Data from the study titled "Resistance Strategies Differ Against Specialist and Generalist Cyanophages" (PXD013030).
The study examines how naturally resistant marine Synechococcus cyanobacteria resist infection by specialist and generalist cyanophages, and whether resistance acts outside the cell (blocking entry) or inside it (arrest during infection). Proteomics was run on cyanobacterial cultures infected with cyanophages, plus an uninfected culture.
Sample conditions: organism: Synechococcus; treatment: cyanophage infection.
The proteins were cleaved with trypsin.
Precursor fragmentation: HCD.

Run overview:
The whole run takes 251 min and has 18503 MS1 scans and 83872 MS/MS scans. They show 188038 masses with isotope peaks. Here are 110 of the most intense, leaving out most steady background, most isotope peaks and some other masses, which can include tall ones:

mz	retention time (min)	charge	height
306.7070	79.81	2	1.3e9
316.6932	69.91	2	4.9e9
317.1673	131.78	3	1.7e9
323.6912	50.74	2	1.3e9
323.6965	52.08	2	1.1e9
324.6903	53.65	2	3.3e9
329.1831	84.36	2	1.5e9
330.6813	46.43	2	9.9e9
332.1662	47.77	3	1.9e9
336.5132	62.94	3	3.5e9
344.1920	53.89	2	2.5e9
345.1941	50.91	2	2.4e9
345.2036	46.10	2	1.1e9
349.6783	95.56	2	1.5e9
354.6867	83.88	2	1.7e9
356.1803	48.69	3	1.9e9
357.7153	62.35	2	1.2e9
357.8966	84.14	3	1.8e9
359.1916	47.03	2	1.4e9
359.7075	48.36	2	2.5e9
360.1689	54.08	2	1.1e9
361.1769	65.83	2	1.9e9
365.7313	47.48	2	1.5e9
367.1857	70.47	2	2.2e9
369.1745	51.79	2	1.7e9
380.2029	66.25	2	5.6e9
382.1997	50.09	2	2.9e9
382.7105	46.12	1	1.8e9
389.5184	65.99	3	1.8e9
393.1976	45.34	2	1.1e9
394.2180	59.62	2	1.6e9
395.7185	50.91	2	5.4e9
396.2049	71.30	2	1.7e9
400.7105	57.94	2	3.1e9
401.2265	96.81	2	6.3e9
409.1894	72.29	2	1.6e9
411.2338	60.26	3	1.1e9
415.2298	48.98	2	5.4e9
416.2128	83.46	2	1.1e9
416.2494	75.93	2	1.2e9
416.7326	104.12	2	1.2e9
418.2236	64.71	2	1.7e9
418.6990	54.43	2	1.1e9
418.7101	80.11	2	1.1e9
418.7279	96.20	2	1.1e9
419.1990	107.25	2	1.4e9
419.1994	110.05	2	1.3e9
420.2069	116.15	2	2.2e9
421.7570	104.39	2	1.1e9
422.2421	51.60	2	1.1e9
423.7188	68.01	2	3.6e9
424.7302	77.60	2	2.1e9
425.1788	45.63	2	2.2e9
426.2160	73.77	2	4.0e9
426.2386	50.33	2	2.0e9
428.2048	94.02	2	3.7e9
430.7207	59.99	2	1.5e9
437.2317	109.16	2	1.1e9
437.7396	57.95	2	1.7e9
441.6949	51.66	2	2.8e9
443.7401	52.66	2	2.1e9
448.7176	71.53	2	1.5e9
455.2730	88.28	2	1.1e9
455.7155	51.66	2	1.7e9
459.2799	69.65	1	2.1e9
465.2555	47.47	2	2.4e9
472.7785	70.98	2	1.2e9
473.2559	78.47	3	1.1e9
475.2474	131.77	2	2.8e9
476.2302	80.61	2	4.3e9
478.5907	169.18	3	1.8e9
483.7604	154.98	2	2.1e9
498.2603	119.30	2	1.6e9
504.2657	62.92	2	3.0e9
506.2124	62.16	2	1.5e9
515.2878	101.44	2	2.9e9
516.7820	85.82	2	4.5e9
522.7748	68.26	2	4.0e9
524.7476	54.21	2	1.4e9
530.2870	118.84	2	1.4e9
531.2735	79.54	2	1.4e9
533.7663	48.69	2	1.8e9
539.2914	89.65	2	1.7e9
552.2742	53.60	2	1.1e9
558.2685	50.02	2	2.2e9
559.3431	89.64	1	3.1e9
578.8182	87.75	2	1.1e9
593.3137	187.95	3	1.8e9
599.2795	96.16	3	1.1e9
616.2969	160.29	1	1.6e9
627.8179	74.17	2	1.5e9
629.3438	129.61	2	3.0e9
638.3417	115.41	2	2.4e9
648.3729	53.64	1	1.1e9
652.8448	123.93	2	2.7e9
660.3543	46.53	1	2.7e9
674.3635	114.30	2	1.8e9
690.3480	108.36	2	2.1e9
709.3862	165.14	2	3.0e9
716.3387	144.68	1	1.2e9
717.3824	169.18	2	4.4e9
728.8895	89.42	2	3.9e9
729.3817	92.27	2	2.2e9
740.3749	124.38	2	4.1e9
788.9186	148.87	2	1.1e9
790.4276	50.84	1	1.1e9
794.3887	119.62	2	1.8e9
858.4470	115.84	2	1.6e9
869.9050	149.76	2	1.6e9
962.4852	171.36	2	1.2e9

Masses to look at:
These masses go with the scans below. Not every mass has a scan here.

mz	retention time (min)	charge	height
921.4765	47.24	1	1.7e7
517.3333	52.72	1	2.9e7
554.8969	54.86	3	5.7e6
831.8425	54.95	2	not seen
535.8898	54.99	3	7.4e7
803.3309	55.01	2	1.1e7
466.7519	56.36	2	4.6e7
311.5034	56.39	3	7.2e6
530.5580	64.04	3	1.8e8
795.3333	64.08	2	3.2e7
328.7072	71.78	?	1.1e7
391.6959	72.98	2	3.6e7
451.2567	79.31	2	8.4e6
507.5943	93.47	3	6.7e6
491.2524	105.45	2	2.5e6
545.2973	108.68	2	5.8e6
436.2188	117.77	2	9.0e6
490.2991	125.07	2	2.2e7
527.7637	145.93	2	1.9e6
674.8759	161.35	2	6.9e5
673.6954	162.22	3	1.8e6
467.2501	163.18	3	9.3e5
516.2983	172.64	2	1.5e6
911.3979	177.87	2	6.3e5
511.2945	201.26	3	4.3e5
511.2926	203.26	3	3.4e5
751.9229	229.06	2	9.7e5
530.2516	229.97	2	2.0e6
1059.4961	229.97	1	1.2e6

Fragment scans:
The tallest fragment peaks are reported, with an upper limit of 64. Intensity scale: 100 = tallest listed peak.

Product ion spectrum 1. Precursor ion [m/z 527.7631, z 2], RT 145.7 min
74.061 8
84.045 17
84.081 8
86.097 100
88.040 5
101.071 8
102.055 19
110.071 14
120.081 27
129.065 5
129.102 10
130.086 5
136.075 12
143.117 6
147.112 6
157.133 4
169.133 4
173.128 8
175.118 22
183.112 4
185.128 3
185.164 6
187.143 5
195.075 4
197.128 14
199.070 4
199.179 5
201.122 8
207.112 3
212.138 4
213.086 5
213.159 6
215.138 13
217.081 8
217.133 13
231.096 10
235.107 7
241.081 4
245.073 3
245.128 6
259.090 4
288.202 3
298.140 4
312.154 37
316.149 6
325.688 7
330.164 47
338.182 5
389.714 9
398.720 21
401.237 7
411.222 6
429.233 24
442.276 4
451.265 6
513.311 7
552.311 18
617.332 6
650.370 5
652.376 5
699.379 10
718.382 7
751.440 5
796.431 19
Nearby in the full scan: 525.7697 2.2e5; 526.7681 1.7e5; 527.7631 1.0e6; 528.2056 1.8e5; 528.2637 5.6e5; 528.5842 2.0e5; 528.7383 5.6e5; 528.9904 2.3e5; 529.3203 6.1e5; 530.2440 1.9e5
Fragment assignments:
- y1, 175.118
- y2, 338.182
- y3, 451.265
- y4, 552.311
- y5, 699.379
- y6, 796.431
- y6^2, 398.720
- b2, 259.090
- y6-H2O^2, 389.714
- b2-H2O, 241.081
- a1, 102.055
- a2, 231.096
- TL-CO internal, 187.143
- TL-H2O internal, 197.128
- TL internal, 215.138
- PF-CO internal, 217.133
- PF internal, 245.128
- immonium T, 74.061
- immonium E-H2O, 84.045
- immonium L/I, 86.097
- immonium F, 120.081
- immonium Y, 136.075
Top hit: EEPFTLYR - 99%

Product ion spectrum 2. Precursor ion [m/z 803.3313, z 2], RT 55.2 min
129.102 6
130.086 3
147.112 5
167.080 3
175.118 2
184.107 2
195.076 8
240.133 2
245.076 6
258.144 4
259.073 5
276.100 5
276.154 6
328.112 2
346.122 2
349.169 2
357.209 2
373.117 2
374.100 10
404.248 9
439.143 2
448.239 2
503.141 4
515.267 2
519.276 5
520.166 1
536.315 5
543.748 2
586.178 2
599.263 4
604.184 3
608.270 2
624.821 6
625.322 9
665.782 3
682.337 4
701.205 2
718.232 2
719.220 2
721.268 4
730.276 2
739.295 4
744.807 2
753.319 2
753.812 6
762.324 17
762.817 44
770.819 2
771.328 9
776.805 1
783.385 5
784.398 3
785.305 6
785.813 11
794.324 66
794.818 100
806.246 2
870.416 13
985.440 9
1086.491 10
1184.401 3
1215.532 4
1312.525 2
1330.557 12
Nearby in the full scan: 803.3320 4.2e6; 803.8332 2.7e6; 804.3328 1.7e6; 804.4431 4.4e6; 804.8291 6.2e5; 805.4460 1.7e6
Fragment assignments:
- y1, 147.112
- y2, 276.154
- y3, 404.248
- y4, 519.276
- y5, 682.337
- y6, 783.385
- y7, 870.416
- y8, 985.440
- y9, 1086.491
- y9^2, 543.748
- y10, 1215.532
- y10^2, 608.270
- y11, 1330.557
- y11^2, 665.782
- y12^2, 739.295
- b2, 276.100
- b4, 520.166
- b12^2, 730.276
- y1-H2O, 129.102
- y1-NH3, 130.086
- y2-H2O, 258.144
- y10-H2O^2, 599.263
- b2-NH3, 259.073
- b3-H2O, 373.117
- b3-NH3, 374.100
- b4-NH3, 503.141
- b5-NH3, 604.184
- b6-H2O, 718.232
- b6-NH3, 719.220
- b7-NH3, 806.246
- b10-H2O, 1184.401
- b12-H2O^2, 721.268
- p-CH4SO^2, 771.328
- p-H2O^2, 794.324
- p-NH3^2, 794.818
- DE internal, 245.076
- DET-H2O internal, 328.112
- DET internal, 346.122
Top hit: QM[+15.9949]DETDSTYDKEK - 99%

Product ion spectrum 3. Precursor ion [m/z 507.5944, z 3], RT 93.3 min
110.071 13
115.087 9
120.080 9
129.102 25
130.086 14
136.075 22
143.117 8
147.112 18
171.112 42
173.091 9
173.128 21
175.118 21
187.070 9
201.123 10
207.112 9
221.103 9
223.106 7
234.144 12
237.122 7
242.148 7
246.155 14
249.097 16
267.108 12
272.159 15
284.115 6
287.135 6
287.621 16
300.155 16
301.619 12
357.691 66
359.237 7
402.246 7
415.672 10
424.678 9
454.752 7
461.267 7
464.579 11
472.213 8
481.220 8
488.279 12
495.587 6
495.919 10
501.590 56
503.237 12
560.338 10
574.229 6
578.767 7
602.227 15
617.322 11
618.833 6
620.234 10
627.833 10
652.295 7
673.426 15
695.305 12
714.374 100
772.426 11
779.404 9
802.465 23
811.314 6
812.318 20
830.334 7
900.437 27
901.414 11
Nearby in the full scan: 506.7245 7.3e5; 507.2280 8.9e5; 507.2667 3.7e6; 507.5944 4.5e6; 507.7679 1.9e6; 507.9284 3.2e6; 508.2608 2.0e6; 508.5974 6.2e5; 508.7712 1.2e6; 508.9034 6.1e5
Fragment assignments:
- y1, 147.112
- y2, 234.144
- y4, 461.267
- y5, 560.338
- y6, 673.426
- y7, 802.465
- y11^2, 627.833
- y12^3, 464.579
- b2, 267.108
- b5, 620.234
- b7^2, 424.678
- b8^2, 481.220
- y1-H2O, 129.102
- y1-NH3, 130.086
- y5-NH3^2, 272.159
- y11-H2O^2, 618.833
- b2-H2O, 249.097
- b5-H2O, 602.227
- b5-H2O^2, 301.619
- b7-H2O, 830.334
- b7-H2O^2, 415.672
- b8-H2O^2, 472.213
- b10-H2O^2, 578.767
- p-H2O^3, 501.590
- immonium H, 110.071
Top hit: EHESHVEIVNLSK - 99%

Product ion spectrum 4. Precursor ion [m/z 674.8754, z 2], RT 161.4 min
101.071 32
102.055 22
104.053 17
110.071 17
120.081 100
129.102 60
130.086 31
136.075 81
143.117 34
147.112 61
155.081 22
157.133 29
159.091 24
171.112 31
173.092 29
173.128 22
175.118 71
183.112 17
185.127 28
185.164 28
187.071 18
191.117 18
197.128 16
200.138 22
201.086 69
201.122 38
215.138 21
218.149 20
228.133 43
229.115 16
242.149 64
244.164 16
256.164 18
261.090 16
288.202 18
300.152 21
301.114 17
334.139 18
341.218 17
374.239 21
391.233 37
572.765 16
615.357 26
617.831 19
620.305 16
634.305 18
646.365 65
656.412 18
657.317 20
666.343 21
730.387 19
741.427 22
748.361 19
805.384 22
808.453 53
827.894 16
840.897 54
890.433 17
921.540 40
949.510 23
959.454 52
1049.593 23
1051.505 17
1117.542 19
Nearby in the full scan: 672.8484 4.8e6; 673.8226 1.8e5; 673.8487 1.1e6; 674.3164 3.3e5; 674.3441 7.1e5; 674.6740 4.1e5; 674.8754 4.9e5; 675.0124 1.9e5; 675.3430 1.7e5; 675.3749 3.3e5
Fragment assignments:
- y1, 147.112
- y2, 218.149
- y4, 374.239
- y8, 808.453
- y9, 921.540
- y10, 1049.593
- b2, 201.086
- b3, 300.152
- y1-H2O, 129.102
- y1-NH3, 130.086
- y2-H2O, 200.138
- y2-NH3, 201.122
- a2, 173.092
- GVA internal, 228.133
- AIG internal, 242.149
- VQL internal, 341.218
- immonium Q, 101.071
- immonium E, 102.055
- immonium Y, 136.075
Top hit: AEVQLSYAIGVAK - 99%

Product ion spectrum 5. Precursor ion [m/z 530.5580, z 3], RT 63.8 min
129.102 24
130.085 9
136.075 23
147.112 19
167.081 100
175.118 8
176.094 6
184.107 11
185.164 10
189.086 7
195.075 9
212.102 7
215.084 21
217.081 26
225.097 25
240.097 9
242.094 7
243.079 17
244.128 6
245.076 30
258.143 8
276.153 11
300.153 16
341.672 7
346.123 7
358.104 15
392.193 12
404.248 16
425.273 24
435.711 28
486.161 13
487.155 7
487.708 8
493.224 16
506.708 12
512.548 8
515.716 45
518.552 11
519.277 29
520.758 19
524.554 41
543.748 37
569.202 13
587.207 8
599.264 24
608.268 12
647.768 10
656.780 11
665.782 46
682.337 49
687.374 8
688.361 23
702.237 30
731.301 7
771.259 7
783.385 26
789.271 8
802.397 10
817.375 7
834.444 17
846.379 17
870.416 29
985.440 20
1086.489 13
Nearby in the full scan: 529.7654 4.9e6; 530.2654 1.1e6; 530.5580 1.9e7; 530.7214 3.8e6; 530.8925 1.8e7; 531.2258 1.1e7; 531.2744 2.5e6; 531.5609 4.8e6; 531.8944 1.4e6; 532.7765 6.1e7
Compared with scan 2, this peptide measures about 16.00 Da lighter. The peaks in common include that scan's y5, y6, y7, y8, y9, y9^2, y10^2 and y11^2. Shifted by that mass, divided by the ion's charge: scan 2's y12^2 to 731.301.
Fragment assignments:
- y1, 147.112
- y2, 276.153
- y3, 404.248
- y4, 519.277
- y5, 682.337
- y5^2, 341.672
- y6, 783.385
- y6^2, 392.193
- y7, 870.416
- y7^2, 435.711
- y8, 985.440
- y8^2, 493.224
- y9, 1086.489
- y9^2, 543.748
- y10^2, 608.268
- y11^2, 665.782
- y12^2, 731.301
- y1-H2O, 129.102
- y1-NH3, 130.085
- y2-H2O, 258.143
- y10-H2O^2, 599.264
- y11-H2O^2, 656.780
- b2-H2O, 242.094
- b2-NH3, 243.079
- b3-NH3, 358.104
- b4-H2O, 486.161
- b5-H2O, 587.207
- b6-H2O, 702.237
- b7-H2O, 789.271
- p-H2O^3, 524.554
- ST internal, 189.086
- TD internal, 217.081
- DK internal, 244.128
- DE internal, 245.076
- DET internal, 346.123
- immonium Y, 136.075
Top hit: QMDETDSTYDKEK - 99%

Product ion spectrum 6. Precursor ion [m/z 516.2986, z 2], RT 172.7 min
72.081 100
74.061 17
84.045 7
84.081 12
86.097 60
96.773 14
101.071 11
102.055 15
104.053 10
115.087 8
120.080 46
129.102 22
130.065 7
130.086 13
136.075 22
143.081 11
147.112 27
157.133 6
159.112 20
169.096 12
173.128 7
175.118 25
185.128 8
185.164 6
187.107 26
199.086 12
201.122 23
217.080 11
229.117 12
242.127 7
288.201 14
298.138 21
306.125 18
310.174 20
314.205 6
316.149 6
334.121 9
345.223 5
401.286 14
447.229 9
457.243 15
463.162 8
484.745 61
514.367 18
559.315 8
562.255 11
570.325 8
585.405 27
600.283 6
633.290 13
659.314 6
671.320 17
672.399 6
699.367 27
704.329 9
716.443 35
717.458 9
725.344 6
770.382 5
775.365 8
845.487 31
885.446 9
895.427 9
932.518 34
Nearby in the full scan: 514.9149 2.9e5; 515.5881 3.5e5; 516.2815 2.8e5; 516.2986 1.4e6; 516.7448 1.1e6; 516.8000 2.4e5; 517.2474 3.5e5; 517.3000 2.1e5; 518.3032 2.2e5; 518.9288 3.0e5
Fragment assignments:
- y1, 175.118
- y2, 288.201
- y3, 401.286
- y4, 514.367
- y5, 585.405
- y6, 716.443
- y7, 845.487
- y8, 932.518
- b2, 187.107
- b3, 316.149
- b2-H2O, 169.096
- b3-H2O, 298.138
- a2, 159.112
- AL-CO internal, 157.133
- AL internal, 185.128
- SE internal, 217.080
- immonium V, 72.081
- immonium E-H2O, 84.045
- immonium L/I, 86.097
- immonium E, 102.055
- immonium M, 104.053
Top hit: VSEMALLLR - 99%
Apparently also in the isolation window: M[+15.9949]WEIFYK [z=2] - y1 147.112, y2 310.174, b2 334.121, y3 457.243, b3 463.162, y4 570.325, y5 699.367, y6 885.446

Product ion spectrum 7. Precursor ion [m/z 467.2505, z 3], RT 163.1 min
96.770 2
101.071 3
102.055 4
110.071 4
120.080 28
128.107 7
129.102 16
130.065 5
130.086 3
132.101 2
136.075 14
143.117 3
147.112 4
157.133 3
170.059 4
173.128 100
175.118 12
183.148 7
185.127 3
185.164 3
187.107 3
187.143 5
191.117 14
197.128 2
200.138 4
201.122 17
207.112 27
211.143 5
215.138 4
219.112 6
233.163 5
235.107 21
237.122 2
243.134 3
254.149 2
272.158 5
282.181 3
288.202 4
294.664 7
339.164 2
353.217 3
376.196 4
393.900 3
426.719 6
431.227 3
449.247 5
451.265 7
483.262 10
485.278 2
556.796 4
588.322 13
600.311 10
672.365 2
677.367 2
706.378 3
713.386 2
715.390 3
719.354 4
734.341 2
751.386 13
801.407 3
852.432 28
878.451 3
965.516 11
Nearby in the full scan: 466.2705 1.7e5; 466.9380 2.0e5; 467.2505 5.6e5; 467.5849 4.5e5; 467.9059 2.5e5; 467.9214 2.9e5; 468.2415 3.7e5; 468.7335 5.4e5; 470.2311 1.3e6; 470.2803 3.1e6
Fragment assignments:
- y1, 175.118
- y2, 288.202
- y3, 451.265
- y4, 588.322
- y4^2, 294.664
- y5, 751.386
- y5^2, 376.196
- y6, 852.432
- y6^2, 426.719
- y7, 965.516
- y7^2, 483.262
- y8^2, 556.796
- y9^2, 600.311
- b2, 201.122
- a2, 173.128
- IT-CO internal, 187.143
- IT-H2O internal, 197.128
- SF-CO internal, 207.112
- IT internal, 215.138
- SF internal, 235.107
- immonium H, 110.071
- immonium F, 120.080
- immonium Y, 136.075
Top hit: SISFITYHYIR - 99%

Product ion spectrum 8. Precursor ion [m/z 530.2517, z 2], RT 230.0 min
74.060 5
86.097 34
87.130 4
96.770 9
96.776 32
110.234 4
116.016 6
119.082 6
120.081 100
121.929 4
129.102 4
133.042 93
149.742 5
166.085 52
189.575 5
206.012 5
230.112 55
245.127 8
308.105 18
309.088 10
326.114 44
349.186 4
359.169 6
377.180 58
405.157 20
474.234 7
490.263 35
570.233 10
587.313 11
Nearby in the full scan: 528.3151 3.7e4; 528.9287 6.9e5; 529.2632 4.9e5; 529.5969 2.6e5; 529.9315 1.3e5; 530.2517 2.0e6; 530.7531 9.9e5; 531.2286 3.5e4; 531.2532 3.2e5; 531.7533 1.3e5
Fragment assignments:
- y1, 166.085
- y2, 326.114
- y4, 570.233
- b2, 230.112
- b3, 377.180
- b4, 490.263
- b5, 587.313
- y2-H2O, 308.105
- b3-H2O, 359.169
- a1, 74.060
- a3, 349.186
- PF internal, 245.127
- PFC[+57.0215] internal, 405.157
- immonium L/I, 86.097
- immonium F, 120.081
- immonium C(cam), 133.042
Top hit: TQFLPFC[+57.0215]F - 99%

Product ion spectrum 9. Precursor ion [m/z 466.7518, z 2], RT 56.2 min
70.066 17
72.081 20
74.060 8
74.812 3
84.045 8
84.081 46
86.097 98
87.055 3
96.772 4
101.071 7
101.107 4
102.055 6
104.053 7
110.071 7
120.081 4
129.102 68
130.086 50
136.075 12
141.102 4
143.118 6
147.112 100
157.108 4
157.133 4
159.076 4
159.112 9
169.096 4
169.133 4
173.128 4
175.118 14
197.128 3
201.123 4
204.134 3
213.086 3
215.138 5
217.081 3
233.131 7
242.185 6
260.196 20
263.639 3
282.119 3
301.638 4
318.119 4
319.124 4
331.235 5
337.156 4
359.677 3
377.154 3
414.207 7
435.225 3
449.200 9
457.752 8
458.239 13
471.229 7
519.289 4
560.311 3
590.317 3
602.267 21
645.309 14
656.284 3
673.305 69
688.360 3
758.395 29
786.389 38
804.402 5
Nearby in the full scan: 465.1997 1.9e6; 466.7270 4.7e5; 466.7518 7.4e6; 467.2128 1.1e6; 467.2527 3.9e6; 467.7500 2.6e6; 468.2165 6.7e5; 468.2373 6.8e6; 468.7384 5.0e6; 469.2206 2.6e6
Fragment assignments:
- y1, 147.112
- y2, 260.196
- y3, 331.235
- y5, 519.289
- b3, 414.207
- b4, 471.229
- b5, 602.267
- b5^2, 301.638
- b6, 673.305
- b6^2, 337.156
- b7, 786.389
- y1-H2O, 129.102
- y1-NH3, 130.086
- y2-H2O, 242.185
- b6-NH3, 656.284
- a6, 645.309
- a7, 758.395
- p-NH3^2, 458.239
- immonium E-H2O, 84.045
- immonium K-NH3, 84.081
- immonium L/I, 86.097
- immonium Q, 101.071
- immonium K, 101.107
- immonium E, 102.055
- immonium M, 104.053
Top hit: RQEGMALK - 99%

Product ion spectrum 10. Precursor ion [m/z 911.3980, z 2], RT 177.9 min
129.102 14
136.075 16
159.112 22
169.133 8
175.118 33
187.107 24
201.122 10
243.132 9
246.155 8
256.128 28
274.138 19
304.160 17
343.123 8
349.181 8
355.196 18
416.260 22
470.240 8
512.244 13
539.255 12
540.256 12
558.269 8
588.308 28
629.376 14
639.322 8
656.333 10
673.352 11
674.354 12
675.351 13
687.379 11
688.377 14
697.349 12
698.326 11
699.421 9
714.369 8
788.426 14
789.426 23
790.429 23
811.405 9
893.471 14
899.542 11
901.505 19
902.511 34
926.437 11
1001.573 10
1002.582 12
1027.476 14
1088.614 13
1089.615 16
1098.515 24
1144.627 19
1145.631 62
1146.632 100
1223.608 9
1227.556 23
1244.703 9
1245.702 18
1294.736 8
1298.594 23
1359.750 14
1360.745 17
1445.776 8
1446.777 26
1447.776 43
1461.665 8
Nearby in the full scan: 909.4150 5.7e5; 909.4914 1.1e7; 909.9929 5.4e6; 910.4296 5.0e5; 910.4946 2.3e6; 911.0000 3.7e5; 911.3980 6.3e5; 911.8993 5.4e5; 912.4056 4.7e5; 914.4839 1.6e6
Fragment assignments:
- y1, 175.118
- y3, 349.181
- y4, 512.244
- y5, 698.326
- y6, 811.405
- y7, 926.437
- y8, 1027.476
- y9, 1098.515
- y10, 1227.556
- y11, 1298.594
- y12, 1461.665
- b4-H2O, 343.123
- immonium Y, 136.075
Top hit: DTGSYAEATDLWYSSR - 99%

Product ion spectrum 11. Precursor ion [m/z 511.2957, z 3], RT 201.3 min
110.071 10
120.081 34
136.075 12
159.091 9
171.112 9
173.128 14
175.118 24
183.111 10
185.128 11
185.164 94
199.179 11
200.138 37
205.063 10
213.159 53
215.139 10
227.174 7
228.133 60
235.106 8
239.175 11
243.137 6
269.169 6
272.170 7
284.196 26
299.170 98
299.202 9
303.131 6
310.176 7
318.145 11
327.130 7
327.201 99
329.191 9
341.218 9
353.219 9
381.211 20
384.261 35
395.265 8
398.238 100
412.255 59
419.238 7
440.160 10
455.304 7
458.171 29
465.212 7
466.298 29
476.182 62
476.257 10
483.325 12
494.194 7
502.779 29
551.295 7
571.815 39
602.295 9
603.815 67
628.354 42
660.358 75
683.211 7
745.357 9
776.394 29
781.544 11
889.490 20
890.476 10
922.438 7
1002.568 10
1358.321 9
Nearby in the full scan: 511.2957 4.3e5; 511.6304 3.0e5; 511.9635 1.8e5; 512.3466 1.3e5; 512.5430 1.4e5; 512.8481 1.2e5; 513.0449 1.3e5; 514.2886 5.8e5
Fragment assignments:
- y1, 175.118
- y2, 272.170
- y3, 329.191
- y4, 476.257
- y6, 776.394
- y7, 889.490
- y8, 1002.568
- y10^2, 603.815
- y11^2, 660.358
- b2, 213.159
- y10-CH4SO^2, 571.815
- y11-CH4SO^2, 628.354
- b5-CH4SO, 466.298
- a2, 185.164
- LIG internal, 284.196
- IGM[+15.9949] internal, 318.145
- immonium F, 120.081
Top hit: VLIGM[+15.9949]LLDK[+57.0215]FGPR - 60%; VLIGM[+15.9949]LLD[+57.0215]KFGPR - 10%
The fragments leave the site open.

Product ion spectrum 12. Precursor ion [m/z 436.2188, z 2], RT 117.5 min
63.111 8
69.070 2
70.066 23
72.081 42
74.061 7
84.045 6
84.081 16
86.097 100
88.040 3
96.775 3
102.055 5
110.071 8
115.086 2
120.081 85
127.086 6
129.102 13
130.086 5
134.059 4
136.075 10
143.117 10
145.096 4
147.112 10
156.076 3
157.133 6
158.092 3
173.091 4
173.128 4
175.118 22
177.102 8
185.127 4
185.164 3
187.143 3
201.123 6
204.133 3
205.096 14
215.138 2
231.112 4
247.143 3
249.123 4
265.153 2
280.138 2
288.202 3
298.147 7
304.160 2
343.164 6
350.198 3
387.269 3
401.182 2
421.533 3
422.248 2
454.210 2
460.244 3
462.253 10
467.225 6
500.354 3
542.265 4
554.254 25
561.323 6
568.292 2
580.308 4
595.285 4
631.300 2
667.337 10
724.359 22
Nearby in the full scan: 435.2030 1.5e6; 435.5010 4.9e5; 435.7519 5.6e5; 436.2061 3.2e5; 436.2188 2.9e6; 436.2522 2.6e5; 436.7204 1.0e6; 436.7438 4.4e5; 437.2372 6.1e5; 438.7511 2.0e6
Fragment assignments:
- y1, 175.118
- y2, 304.160
- y3, 467.225
- y4, 554.254
- y1-NH3, 158.092
- a2, 143.117
- GF-CO internal, 177.102
- GF internal, 205.096
- immonium E-H2O, 84.045
- immonium L/I, 86.097
- immonium E, 102.055
- immonium F, 120.081
- immonium Y, 136.075
Top hit: IGFSYER - 90%

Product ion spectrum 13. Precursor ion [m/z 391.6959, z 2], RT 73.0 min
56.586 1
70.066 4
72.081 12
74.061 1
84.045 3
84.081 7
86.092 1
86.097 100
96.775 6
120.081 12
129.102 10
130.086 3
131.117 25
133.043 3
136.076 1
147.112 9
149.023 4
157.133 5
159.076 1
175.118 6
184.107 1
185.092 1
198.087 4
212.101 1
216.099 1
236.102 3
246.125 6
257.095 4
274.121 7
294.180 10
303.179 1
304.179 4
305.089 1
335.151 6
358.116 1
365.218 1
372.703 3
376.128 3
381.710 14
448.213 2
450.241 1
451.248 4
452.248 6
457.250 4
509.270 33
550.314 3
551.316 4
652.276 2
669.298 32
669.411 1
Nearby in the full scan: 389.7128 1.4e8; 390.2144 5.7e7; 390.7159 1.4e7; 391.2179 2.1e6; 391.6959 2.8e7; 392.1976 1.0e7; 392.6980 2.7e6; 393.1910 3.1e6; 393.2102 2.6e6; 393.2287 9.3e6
Fragment assignments:
- y1, 147.112
- y2, 294.180
- y3, 365.218
- y4, 452.248
- y5, 509.270
- y6, 669.298
- y6^2, 335.151
- b2, 274.121
- y1-H2O, 129.102
- y1-NH3, 130.086
- y6-NH3, 652.276
- a2, 246.125
- SA internal, 159.076
- GSA-H2O internal, 198.087
- GSA internal, 216.099
- C[+57.0215]GS internal, 305.089
- C[+57.0215]GSA internal, 376.128
- immonium K-NH3, 84.081
- immonium L/I, 86.097
- immonium F, 120.081
- immonium C(cam), 133.043
Top hit: LC[+57.0215]GSAFK - 99%

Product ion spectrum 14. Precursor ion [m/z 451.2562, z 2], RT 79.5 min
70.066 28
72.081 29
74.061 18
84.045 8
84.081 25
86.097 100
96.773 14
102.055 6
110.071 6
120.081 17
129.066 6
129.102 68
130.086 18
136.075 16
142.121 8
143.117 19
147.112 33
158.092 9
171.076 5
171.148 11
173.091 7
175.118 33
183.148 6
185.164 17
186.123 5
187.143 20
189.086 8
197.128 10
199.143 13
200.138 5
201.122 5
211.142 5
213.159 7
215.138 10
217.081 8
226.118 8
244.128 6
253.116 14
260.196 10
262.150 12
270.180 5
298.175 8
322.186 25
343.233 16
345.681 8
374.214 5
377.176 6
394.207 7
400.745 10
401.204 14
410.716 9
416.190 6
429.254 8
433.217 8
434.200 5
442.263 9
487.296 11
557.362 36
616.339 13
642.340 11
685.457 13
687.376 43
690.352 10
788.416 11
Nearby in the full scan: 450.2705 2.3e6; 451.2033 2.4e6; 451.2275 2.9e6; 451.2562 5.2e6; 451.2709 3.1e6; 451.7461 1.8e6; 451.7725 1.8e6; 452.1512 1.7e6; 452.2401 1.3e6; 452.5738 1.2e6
Fragment assignments:
- y1, 175.118
- y3, 374.214
- y4, 487.296
- y5, 616.339
- y6, 687.376
- y7, 788.416
- b2, 215.138
- y1-NH3, 158.092
- b2-H2O, 197.128
- a2, 187.143
- immonium T, 74.061
- immonium E-H2O, 84.045
- immonium L/I, 86.097
- immonium E, 102.055
Top hit: LTAEIQAR - 99%

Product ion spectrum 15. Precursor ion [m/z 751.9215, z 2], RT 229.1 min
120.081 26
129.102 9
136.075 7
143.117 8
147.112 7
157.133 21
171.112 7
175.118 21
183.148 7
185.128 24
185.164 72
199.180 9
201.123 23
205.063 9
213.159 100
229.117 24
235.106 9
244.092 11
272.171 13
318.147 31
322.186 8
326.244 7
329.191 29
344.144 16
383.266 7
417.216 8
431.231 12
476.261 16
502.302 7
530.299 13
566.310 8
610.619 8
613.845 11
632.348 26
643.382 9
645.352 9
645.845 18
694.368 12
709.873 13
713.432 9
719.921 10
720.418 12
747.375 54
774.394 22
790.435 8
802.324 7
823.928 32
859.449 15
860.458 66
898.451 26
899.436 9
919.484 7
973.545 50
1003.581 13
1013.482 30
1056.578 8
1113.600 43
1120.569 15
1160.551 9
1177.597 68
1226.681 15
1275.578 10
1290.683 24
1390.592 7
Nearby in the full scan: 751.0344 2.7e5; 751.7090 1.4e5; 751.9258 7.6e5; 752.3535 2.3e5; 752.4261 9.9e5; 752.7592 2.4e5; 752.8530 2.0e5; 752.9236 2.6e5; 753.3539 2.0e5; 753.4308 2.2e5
Fragment assignments:
- y1, 175.118
- y2, 272.171
- y3, 329.191
- y4, 476.261
- y5, 632.348
- y6, 747.375
- y7, 860.458
- y8, 973.545
- y9, 1120.569
- y10, 1177.597
- y11, 1290.683
- y11^2, 645.845
- b2, 213.159
- b3, 326.244
- b4, 383.266
- b5, 530.299
- b6, 643.382
- y9-CH4SO, 1056.578
- y10-CH4SO, 1113.600
- y11-CH4SO, 1226.681
- y11-CH4SO^2, 613.845
- a2, 185.164
- a5, 502.302
- p-CH4SO^2, 719.921
- IG-CO internal, 143.117
- IG internal, 171.112
- LD-CO internal, 201.123
- GM[+15.9949] internal, 205.063
- LD internal, 229.117
- IGM[+15.9949] internal, 318.147
- LIGM[+15.9949] internal, 431.231
- immonium F, 120.081
- p-CH4SO^2 13C, 720.418
Top hit: VLIGM[+15.9949]LLDK[+27.9949]FGPR - 90%

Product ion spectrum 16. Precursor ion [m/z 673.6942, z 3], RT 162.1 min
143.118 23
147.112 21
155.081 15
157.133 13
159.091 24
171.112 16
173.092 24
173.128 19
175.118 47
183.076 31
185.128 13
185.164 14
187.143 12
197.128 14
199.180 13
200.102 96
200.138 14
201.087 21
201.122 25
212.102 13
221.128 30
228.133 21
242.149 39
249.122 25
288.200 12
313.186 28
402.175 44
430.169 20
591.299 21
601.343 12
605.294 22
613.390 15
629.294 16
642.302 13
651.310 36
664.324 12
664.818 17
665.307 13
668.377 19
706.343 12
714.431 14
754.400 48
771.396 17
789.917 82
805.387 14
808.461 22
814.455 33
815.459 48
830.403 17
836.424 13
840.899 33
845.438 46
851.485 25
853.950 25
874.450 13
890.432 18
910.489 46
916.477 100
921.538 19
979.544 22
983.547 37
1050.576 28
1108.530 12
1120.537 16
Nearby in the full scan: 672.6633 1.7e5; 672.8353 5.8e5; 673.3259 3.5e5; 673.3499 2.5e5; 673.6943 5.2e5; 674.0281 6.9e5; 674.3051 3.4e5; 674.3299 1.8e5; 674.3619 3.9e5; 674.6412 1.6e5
Fragment assignments:
- y1, 175.118
- y2, 288.200
- y5, 601.343
- y6, 714.431
- y7, 851.485
- y8, 979.544
- y9, 1050.576
- y12^2, 668.377
- y14^2, 754.400
- y15^2, 789.917
- y16^2, 853.950
- y17^2, 910.489
- b2, 200.102
- b3, 313.186
- y16-NH3^2, 845.438
- b2-NH3, 183.076
Top hit: AQLQAGDTALAQHLNQALR - 99%

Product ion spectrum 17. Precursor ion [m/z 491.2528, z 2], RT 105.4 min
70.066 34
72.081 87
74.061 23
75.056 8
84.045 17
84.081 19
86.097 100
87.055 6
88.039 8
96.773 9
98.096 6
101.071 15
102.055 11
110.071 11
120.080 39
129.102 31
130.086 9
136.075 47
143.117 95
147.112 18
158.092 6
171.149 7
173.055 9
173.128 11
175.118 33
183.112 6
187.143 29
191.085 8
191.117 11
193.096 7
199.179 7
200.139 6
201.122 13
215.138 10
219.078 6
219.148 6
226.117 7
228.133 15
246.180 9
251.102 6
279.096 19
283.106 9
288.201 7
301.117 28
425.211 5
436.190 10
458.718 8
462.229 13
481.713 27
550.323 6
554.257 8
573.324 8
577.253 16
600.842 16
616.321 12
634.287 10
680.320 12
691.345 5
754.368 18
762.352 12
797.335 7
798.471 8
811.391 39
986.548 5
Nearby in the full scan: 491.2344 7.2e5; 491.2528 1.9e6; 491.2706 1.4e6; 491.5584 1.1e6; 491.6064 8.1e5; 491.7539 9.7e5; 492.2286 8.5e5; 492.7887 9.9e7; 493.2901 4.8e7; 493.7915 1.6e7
Fragment assignments:
- y1, 175.118
- y3, 425.211
- y4, 554.257
- y6, 754.368
- y7, 811.391
- b2, 228.133
- y1-NH3, 158.092
- a1, 143.117
- a2, 200.139
- immonium E-H2O, 84.045
- immonium L/I, 86.097
- immonium E, 102.055
- immonium Y, 136.075
Top hit: [+57.0215]-IGSLESYR - 60%

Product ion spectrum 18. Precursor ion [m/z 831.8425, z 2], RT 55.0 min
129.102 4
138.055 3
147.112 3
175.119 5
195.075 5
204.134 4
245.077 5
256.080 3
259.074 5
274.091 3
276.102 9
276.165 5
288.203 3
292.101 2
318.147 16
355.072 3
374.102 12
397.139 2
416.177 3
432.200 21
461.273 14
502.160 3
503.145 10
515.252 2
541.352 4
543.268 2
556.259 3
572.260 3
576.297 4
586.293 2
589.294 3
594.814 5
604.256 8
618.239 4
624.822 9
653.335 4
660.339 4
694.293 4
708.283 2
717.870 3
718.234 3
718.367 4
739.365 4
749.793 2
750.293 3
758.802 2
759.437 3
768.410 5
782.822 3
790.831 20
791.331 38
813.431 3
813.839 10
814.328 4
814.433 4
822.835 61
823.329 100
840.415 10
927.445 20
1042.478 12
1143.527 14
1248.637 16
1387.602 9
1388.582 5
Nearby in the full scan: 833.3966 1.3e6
Compared with scan 2, the neutral mass is about 57.02 Da heavier. Shared peaks include scan 2's b2 and y1. Shifted by that mass, divided by the ion's charge: scan 2's b12^2 to 758.802, y3 to 461.273, y4 to 576.297, y5 to 739.365, y6 to 840.415.
Fragment assignments:
- y1, 147.112
- y3, 461.273
- y4, 576.297
- y5, 739.365
- y6, 840.415
- y7, 927.445
- y8, 1042.478
- y9, 1143.527
- y9^2, 572.260
- y11, 1387.602
- y11^2, 694.293
- b2, 276.102
- b12^2, 758.802
- y1-H2O, 129.102
- b2-NH3, 259.074
- b3-NH3, 374.102
- b4-H2O, 502.160
- b4-NH3, 503.145
- b6-H2O, 718.234
- b12-H2O^2, 749.793
- p-H2O^2, 822.835
- p-NH3^2, 823.329
- DE internal, 245.077
- b12-H2O^2 13C, 750.293
Top hit: QM[+15.9949]DETDSTYDK[+57.0215]EK - 60%; QM[+15.9949]DETDSTYDKE[+57.0215]K - 15%
The fragments leave the site open.

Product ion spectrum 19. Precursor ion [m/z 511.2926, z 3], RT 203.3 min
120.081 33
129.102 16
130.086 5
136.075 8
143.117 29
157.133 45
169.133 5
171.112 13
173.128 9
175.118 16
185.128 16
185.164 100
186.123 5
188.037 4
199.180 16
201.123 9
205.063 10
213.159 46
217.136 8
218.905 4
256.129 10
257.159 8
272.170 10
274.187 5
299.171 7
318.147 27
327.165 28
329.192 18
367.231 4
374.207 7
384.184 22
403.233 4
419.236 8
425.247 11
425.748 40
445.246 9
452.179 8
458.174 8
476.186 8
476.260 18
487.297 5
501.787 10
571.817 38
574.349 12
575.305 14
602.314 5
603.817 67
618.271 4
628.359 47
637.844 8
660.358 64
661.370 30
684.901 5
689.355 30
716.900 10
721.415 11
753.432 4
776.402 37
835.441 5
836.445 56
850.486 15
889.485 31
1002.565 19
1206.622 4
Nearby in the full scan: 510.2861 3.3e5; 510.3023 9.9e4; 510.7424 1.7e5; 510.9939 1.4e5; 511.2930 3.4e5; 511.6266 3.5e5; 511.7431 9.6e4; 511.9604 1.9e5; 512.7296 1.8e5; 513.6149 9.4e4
Against scan 15, this peptide measures about 29.03 Da heavier. Shared peaks include that scan's b2, y1, y2, y3 and y4. Shifted by that mass: scan 15's y5 to 661.370, y6 to 776.402, y7 to 889.485, y8 to 1002.565, y10 to 1206.622.
Fragment assignments:
- y1, 175.118
- y2, 272.170
- y3, 329.192
- y4, 476.260
- y5, 661.370
- y6, 776.402
- y7, 889.485
- y7^2, 445.246
- y8, 1002.565
- y8^2, 501.787
- y9^2, 575.305
- y10, 1206.622
- y10^2, 603.817
- y11^2, 660.358
- y12^2, 716.900
- b2, 213.159
- y10-CH4SO^2, 571.817
- y11-CH4SO^2, 628.359
- y12-CH4SO^2, 684.901
- a2, 185.164
- IG-CO internal, 143.117
- IG internal, 171.112
- GM[+15.9949] internal, 205.063
- IGM[+15.9949] internal, 318.147
- M[+15.9949]LL internal, 374.207
- immonium F, 120.081
Top hit: VLIGM[+15.9949]LLDK[+57.0215]FGPR - 90%

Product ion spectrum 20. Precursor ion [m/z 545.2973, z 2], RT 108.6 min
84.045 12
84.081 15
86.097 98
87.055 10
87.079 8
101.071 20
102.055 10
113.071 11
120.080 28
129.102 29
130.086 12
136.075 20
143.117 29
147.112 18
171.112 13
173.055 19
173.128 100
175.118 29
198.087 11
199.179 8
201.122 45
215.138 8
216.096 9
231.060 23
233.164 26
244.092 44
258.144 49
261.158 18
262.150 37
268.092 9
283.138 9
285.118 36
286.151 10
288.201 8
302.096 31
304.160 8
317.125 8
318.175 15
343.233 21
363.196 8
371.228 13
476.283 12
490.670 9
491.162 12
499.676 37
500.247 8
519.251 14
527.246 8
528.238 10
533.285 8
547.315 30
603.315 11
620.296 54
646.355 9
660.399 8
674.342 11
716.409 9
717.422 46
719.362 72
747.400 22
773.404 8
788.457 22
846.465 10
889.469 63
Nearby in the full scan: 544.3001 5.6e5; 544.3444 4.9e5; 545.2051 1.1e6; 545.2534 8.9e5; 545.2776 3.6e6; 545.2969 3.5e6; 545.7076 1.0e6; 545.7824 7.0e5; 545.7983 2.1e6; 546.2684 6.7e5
Fragment assignments:
- y1, 175.118
- y2, 262.150
- y5, 519.251
- y6, 620.296
- y7, 719.362
- y9, 889.469
- b2, 201.122
- b3, 258.144
- b4, 371.228
- a2, 173.128
- a4, 343.233
- IG-CO internal, 143.117
- IG internal, 171.112
- immonium L/I, 86.097
Top hit: SIGIVTAADSR - 99%

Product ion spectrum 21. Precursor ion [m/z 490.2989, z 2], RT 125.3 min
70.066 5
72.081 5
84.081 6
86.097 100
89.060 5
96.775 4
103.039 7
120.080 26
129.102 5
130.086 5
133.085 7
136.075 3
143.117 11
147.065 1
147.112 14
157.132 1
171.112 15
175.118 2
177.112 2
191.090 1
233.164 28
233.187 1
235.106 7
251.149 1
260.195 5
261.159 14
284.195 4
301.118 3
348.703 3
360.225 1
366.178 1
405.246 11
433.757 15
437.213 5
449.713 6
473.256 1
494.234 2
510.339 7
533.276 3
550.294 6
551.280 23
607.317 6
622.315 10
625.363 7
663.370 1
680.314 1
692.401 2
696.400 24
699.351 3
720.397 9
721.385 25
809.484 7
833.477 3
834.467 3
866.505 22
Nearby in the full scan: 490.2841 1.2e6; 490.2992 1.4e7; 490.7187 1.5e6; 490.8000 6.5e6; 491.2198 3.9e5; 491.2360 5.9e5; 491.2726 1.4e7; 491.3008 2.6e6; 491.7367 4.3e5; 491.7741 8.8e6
Fragment assignments:
- y1, 147.112
- y2, 260.195
- y4, 510.339
- y5, 625.363
- y6, 696.400
- y6^2, 348.703
- y7, 809.484
- y7^2, 405.246
- y8, 866.505
- y8^2, 433.757
- b2, 171.112
- b3, 284.195
- b6, 607.317
- b7, 720.397
- b8, 833.477
- y1-H2O, 129.102
- y1-NH3, 130.086
- a2, 143.117
- a7, 692.401
- HL internal, 251.149
- DHL internal, 366.178
- LADH internal, 437.213
- immonium K-NH3, 84.081
- immonium L/I, 86.097
Top hit: LGLADHLIK - 99%
Apparently also in the isolation window: FLVAPGSYK [z=2] - b2 261.159, b3 360.225, y5 551.280, y6 622.315, y7 721.385, y8 834.467

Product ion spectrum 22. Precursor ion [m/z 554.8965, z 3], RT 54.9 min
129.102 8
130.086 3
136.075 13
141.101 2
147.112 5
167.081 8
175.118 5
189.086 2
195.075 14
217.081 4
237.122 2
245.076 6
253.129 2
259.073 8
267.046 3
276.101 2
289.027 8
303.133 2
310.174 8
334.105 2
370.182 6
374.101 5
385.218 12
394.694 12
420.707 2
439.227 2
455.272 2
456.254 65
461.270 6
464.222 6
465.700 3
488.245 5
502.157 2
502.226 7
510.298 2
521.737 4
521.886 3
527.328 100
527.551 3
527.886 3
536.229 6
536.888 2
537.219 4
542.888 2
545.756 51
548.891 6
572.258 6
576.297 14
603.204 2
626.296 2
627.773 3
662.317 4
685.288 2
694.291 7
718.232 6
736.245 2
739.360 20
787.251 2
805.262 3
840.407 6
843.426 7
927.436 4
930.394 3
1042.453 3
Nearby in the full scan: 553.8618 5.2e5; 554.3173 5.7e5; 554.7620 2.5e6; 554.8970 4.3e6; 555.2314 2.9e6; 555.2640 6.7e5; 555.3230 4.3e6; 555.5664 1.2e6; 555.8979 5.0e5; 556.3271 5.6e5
Relative to scan 2, the neutral mass is about 57.02 Da heavier. Recurring here: scan 2's b2 and y1. Moved by the same mass: that scan's y3 to 461.270, y4 to 576.297, y5 to 739.360, y6 to 840.407, y7 to 927.436.
Fragment assignments:
- y1, 147.112
- y3, 461.270
- y4, 576.297
- y5, 739.360
- y5^2, 370.182
- y6, 840.407
- y6^2, 420.707
- y7, 927.436
- y7^2, 464.222
- y8^2, 521.737
- y9^2, 572.258
- y11^2, 694.291
- b2, 276.101
- b6, 736.245
- y1-H2O, 129.102
- y1-NH3, 130.086
- y10-H2O^2, 627.773
- y11-H2O^2, 685.288
- b2-NH3, 259.073
- b3-NH3, 374.101
- b4-H2O, 502.157
- b5-H2O, 603.204
- b6-H2O, 718.232
- b7-H2O, 805.262
- p-H2O^3, 548.891
- immonium Y, 136.075
Top hit: QM[+15.9949]DETDSTYDK[+57.0215]EK - 65%; QM[+15.9949]DETDSTYDKE[+57.0215]K - 10%
The fragments leave the site open.

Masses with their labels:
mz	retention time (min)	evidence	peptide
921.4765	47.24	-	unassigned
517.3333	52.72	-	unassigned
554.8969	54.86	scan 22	QM[+15.9949]DETDSTYDK[+57.0215]EK (uncertain)
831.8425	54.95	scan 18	QM[+15.9949]DETDSTYDK[+57.0215]EK (uncertain)
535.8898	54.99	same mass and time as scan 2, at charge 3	QM[+15.9949]DETDSTYDKEK
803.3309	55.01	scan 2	QM[+15.9949]DETDSTYDKEK
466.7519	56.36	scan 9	RQEGMALK
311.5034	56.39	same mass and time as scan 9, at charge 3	RQEGMALK
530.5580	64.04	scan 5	QMDETDSTYDKEK
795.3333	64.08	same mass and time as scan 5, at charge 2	QMDETDSTYDKEK
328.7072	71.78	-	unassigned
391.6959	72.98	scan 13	LC[+57.0215]GSAFK
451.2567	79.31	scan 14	LTAEIQAR
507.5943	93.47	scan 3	EHESHVEIVNLSK
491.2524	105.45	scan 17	[+57.0215]-IGSLESYR (uncertain)
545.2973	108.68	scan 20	SIGIVTAADSR
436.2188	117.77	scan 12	IGFSYER
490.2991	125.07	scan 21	LGLADHLIK
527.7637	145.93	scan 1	EEPFTLYR
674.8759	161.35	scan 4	AEVQLSYAIGVAK
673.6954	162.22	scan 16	AQLQAGDTALAQHLNQALR
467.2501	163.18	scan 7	SISFITYHYIR
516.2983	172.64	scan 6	VSEMALLLR
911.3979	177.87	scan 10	DTGSYAEATDLWYSSR
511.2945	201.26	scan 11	VLIGM[+15.9949]LLDK[+57.0215]FGPR (uncertain)
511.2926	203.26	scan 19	VLIGM[+15.9949]LLDK[+57.0215]FGPR
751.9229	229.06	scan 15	VLIGM[+15.9949]LLDK[+27.9949]FGPR
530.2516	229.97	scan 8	TQFLPFC[+57.0215]F
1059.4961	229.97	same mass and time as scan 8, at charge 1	TQFLPFC[+57.0215]F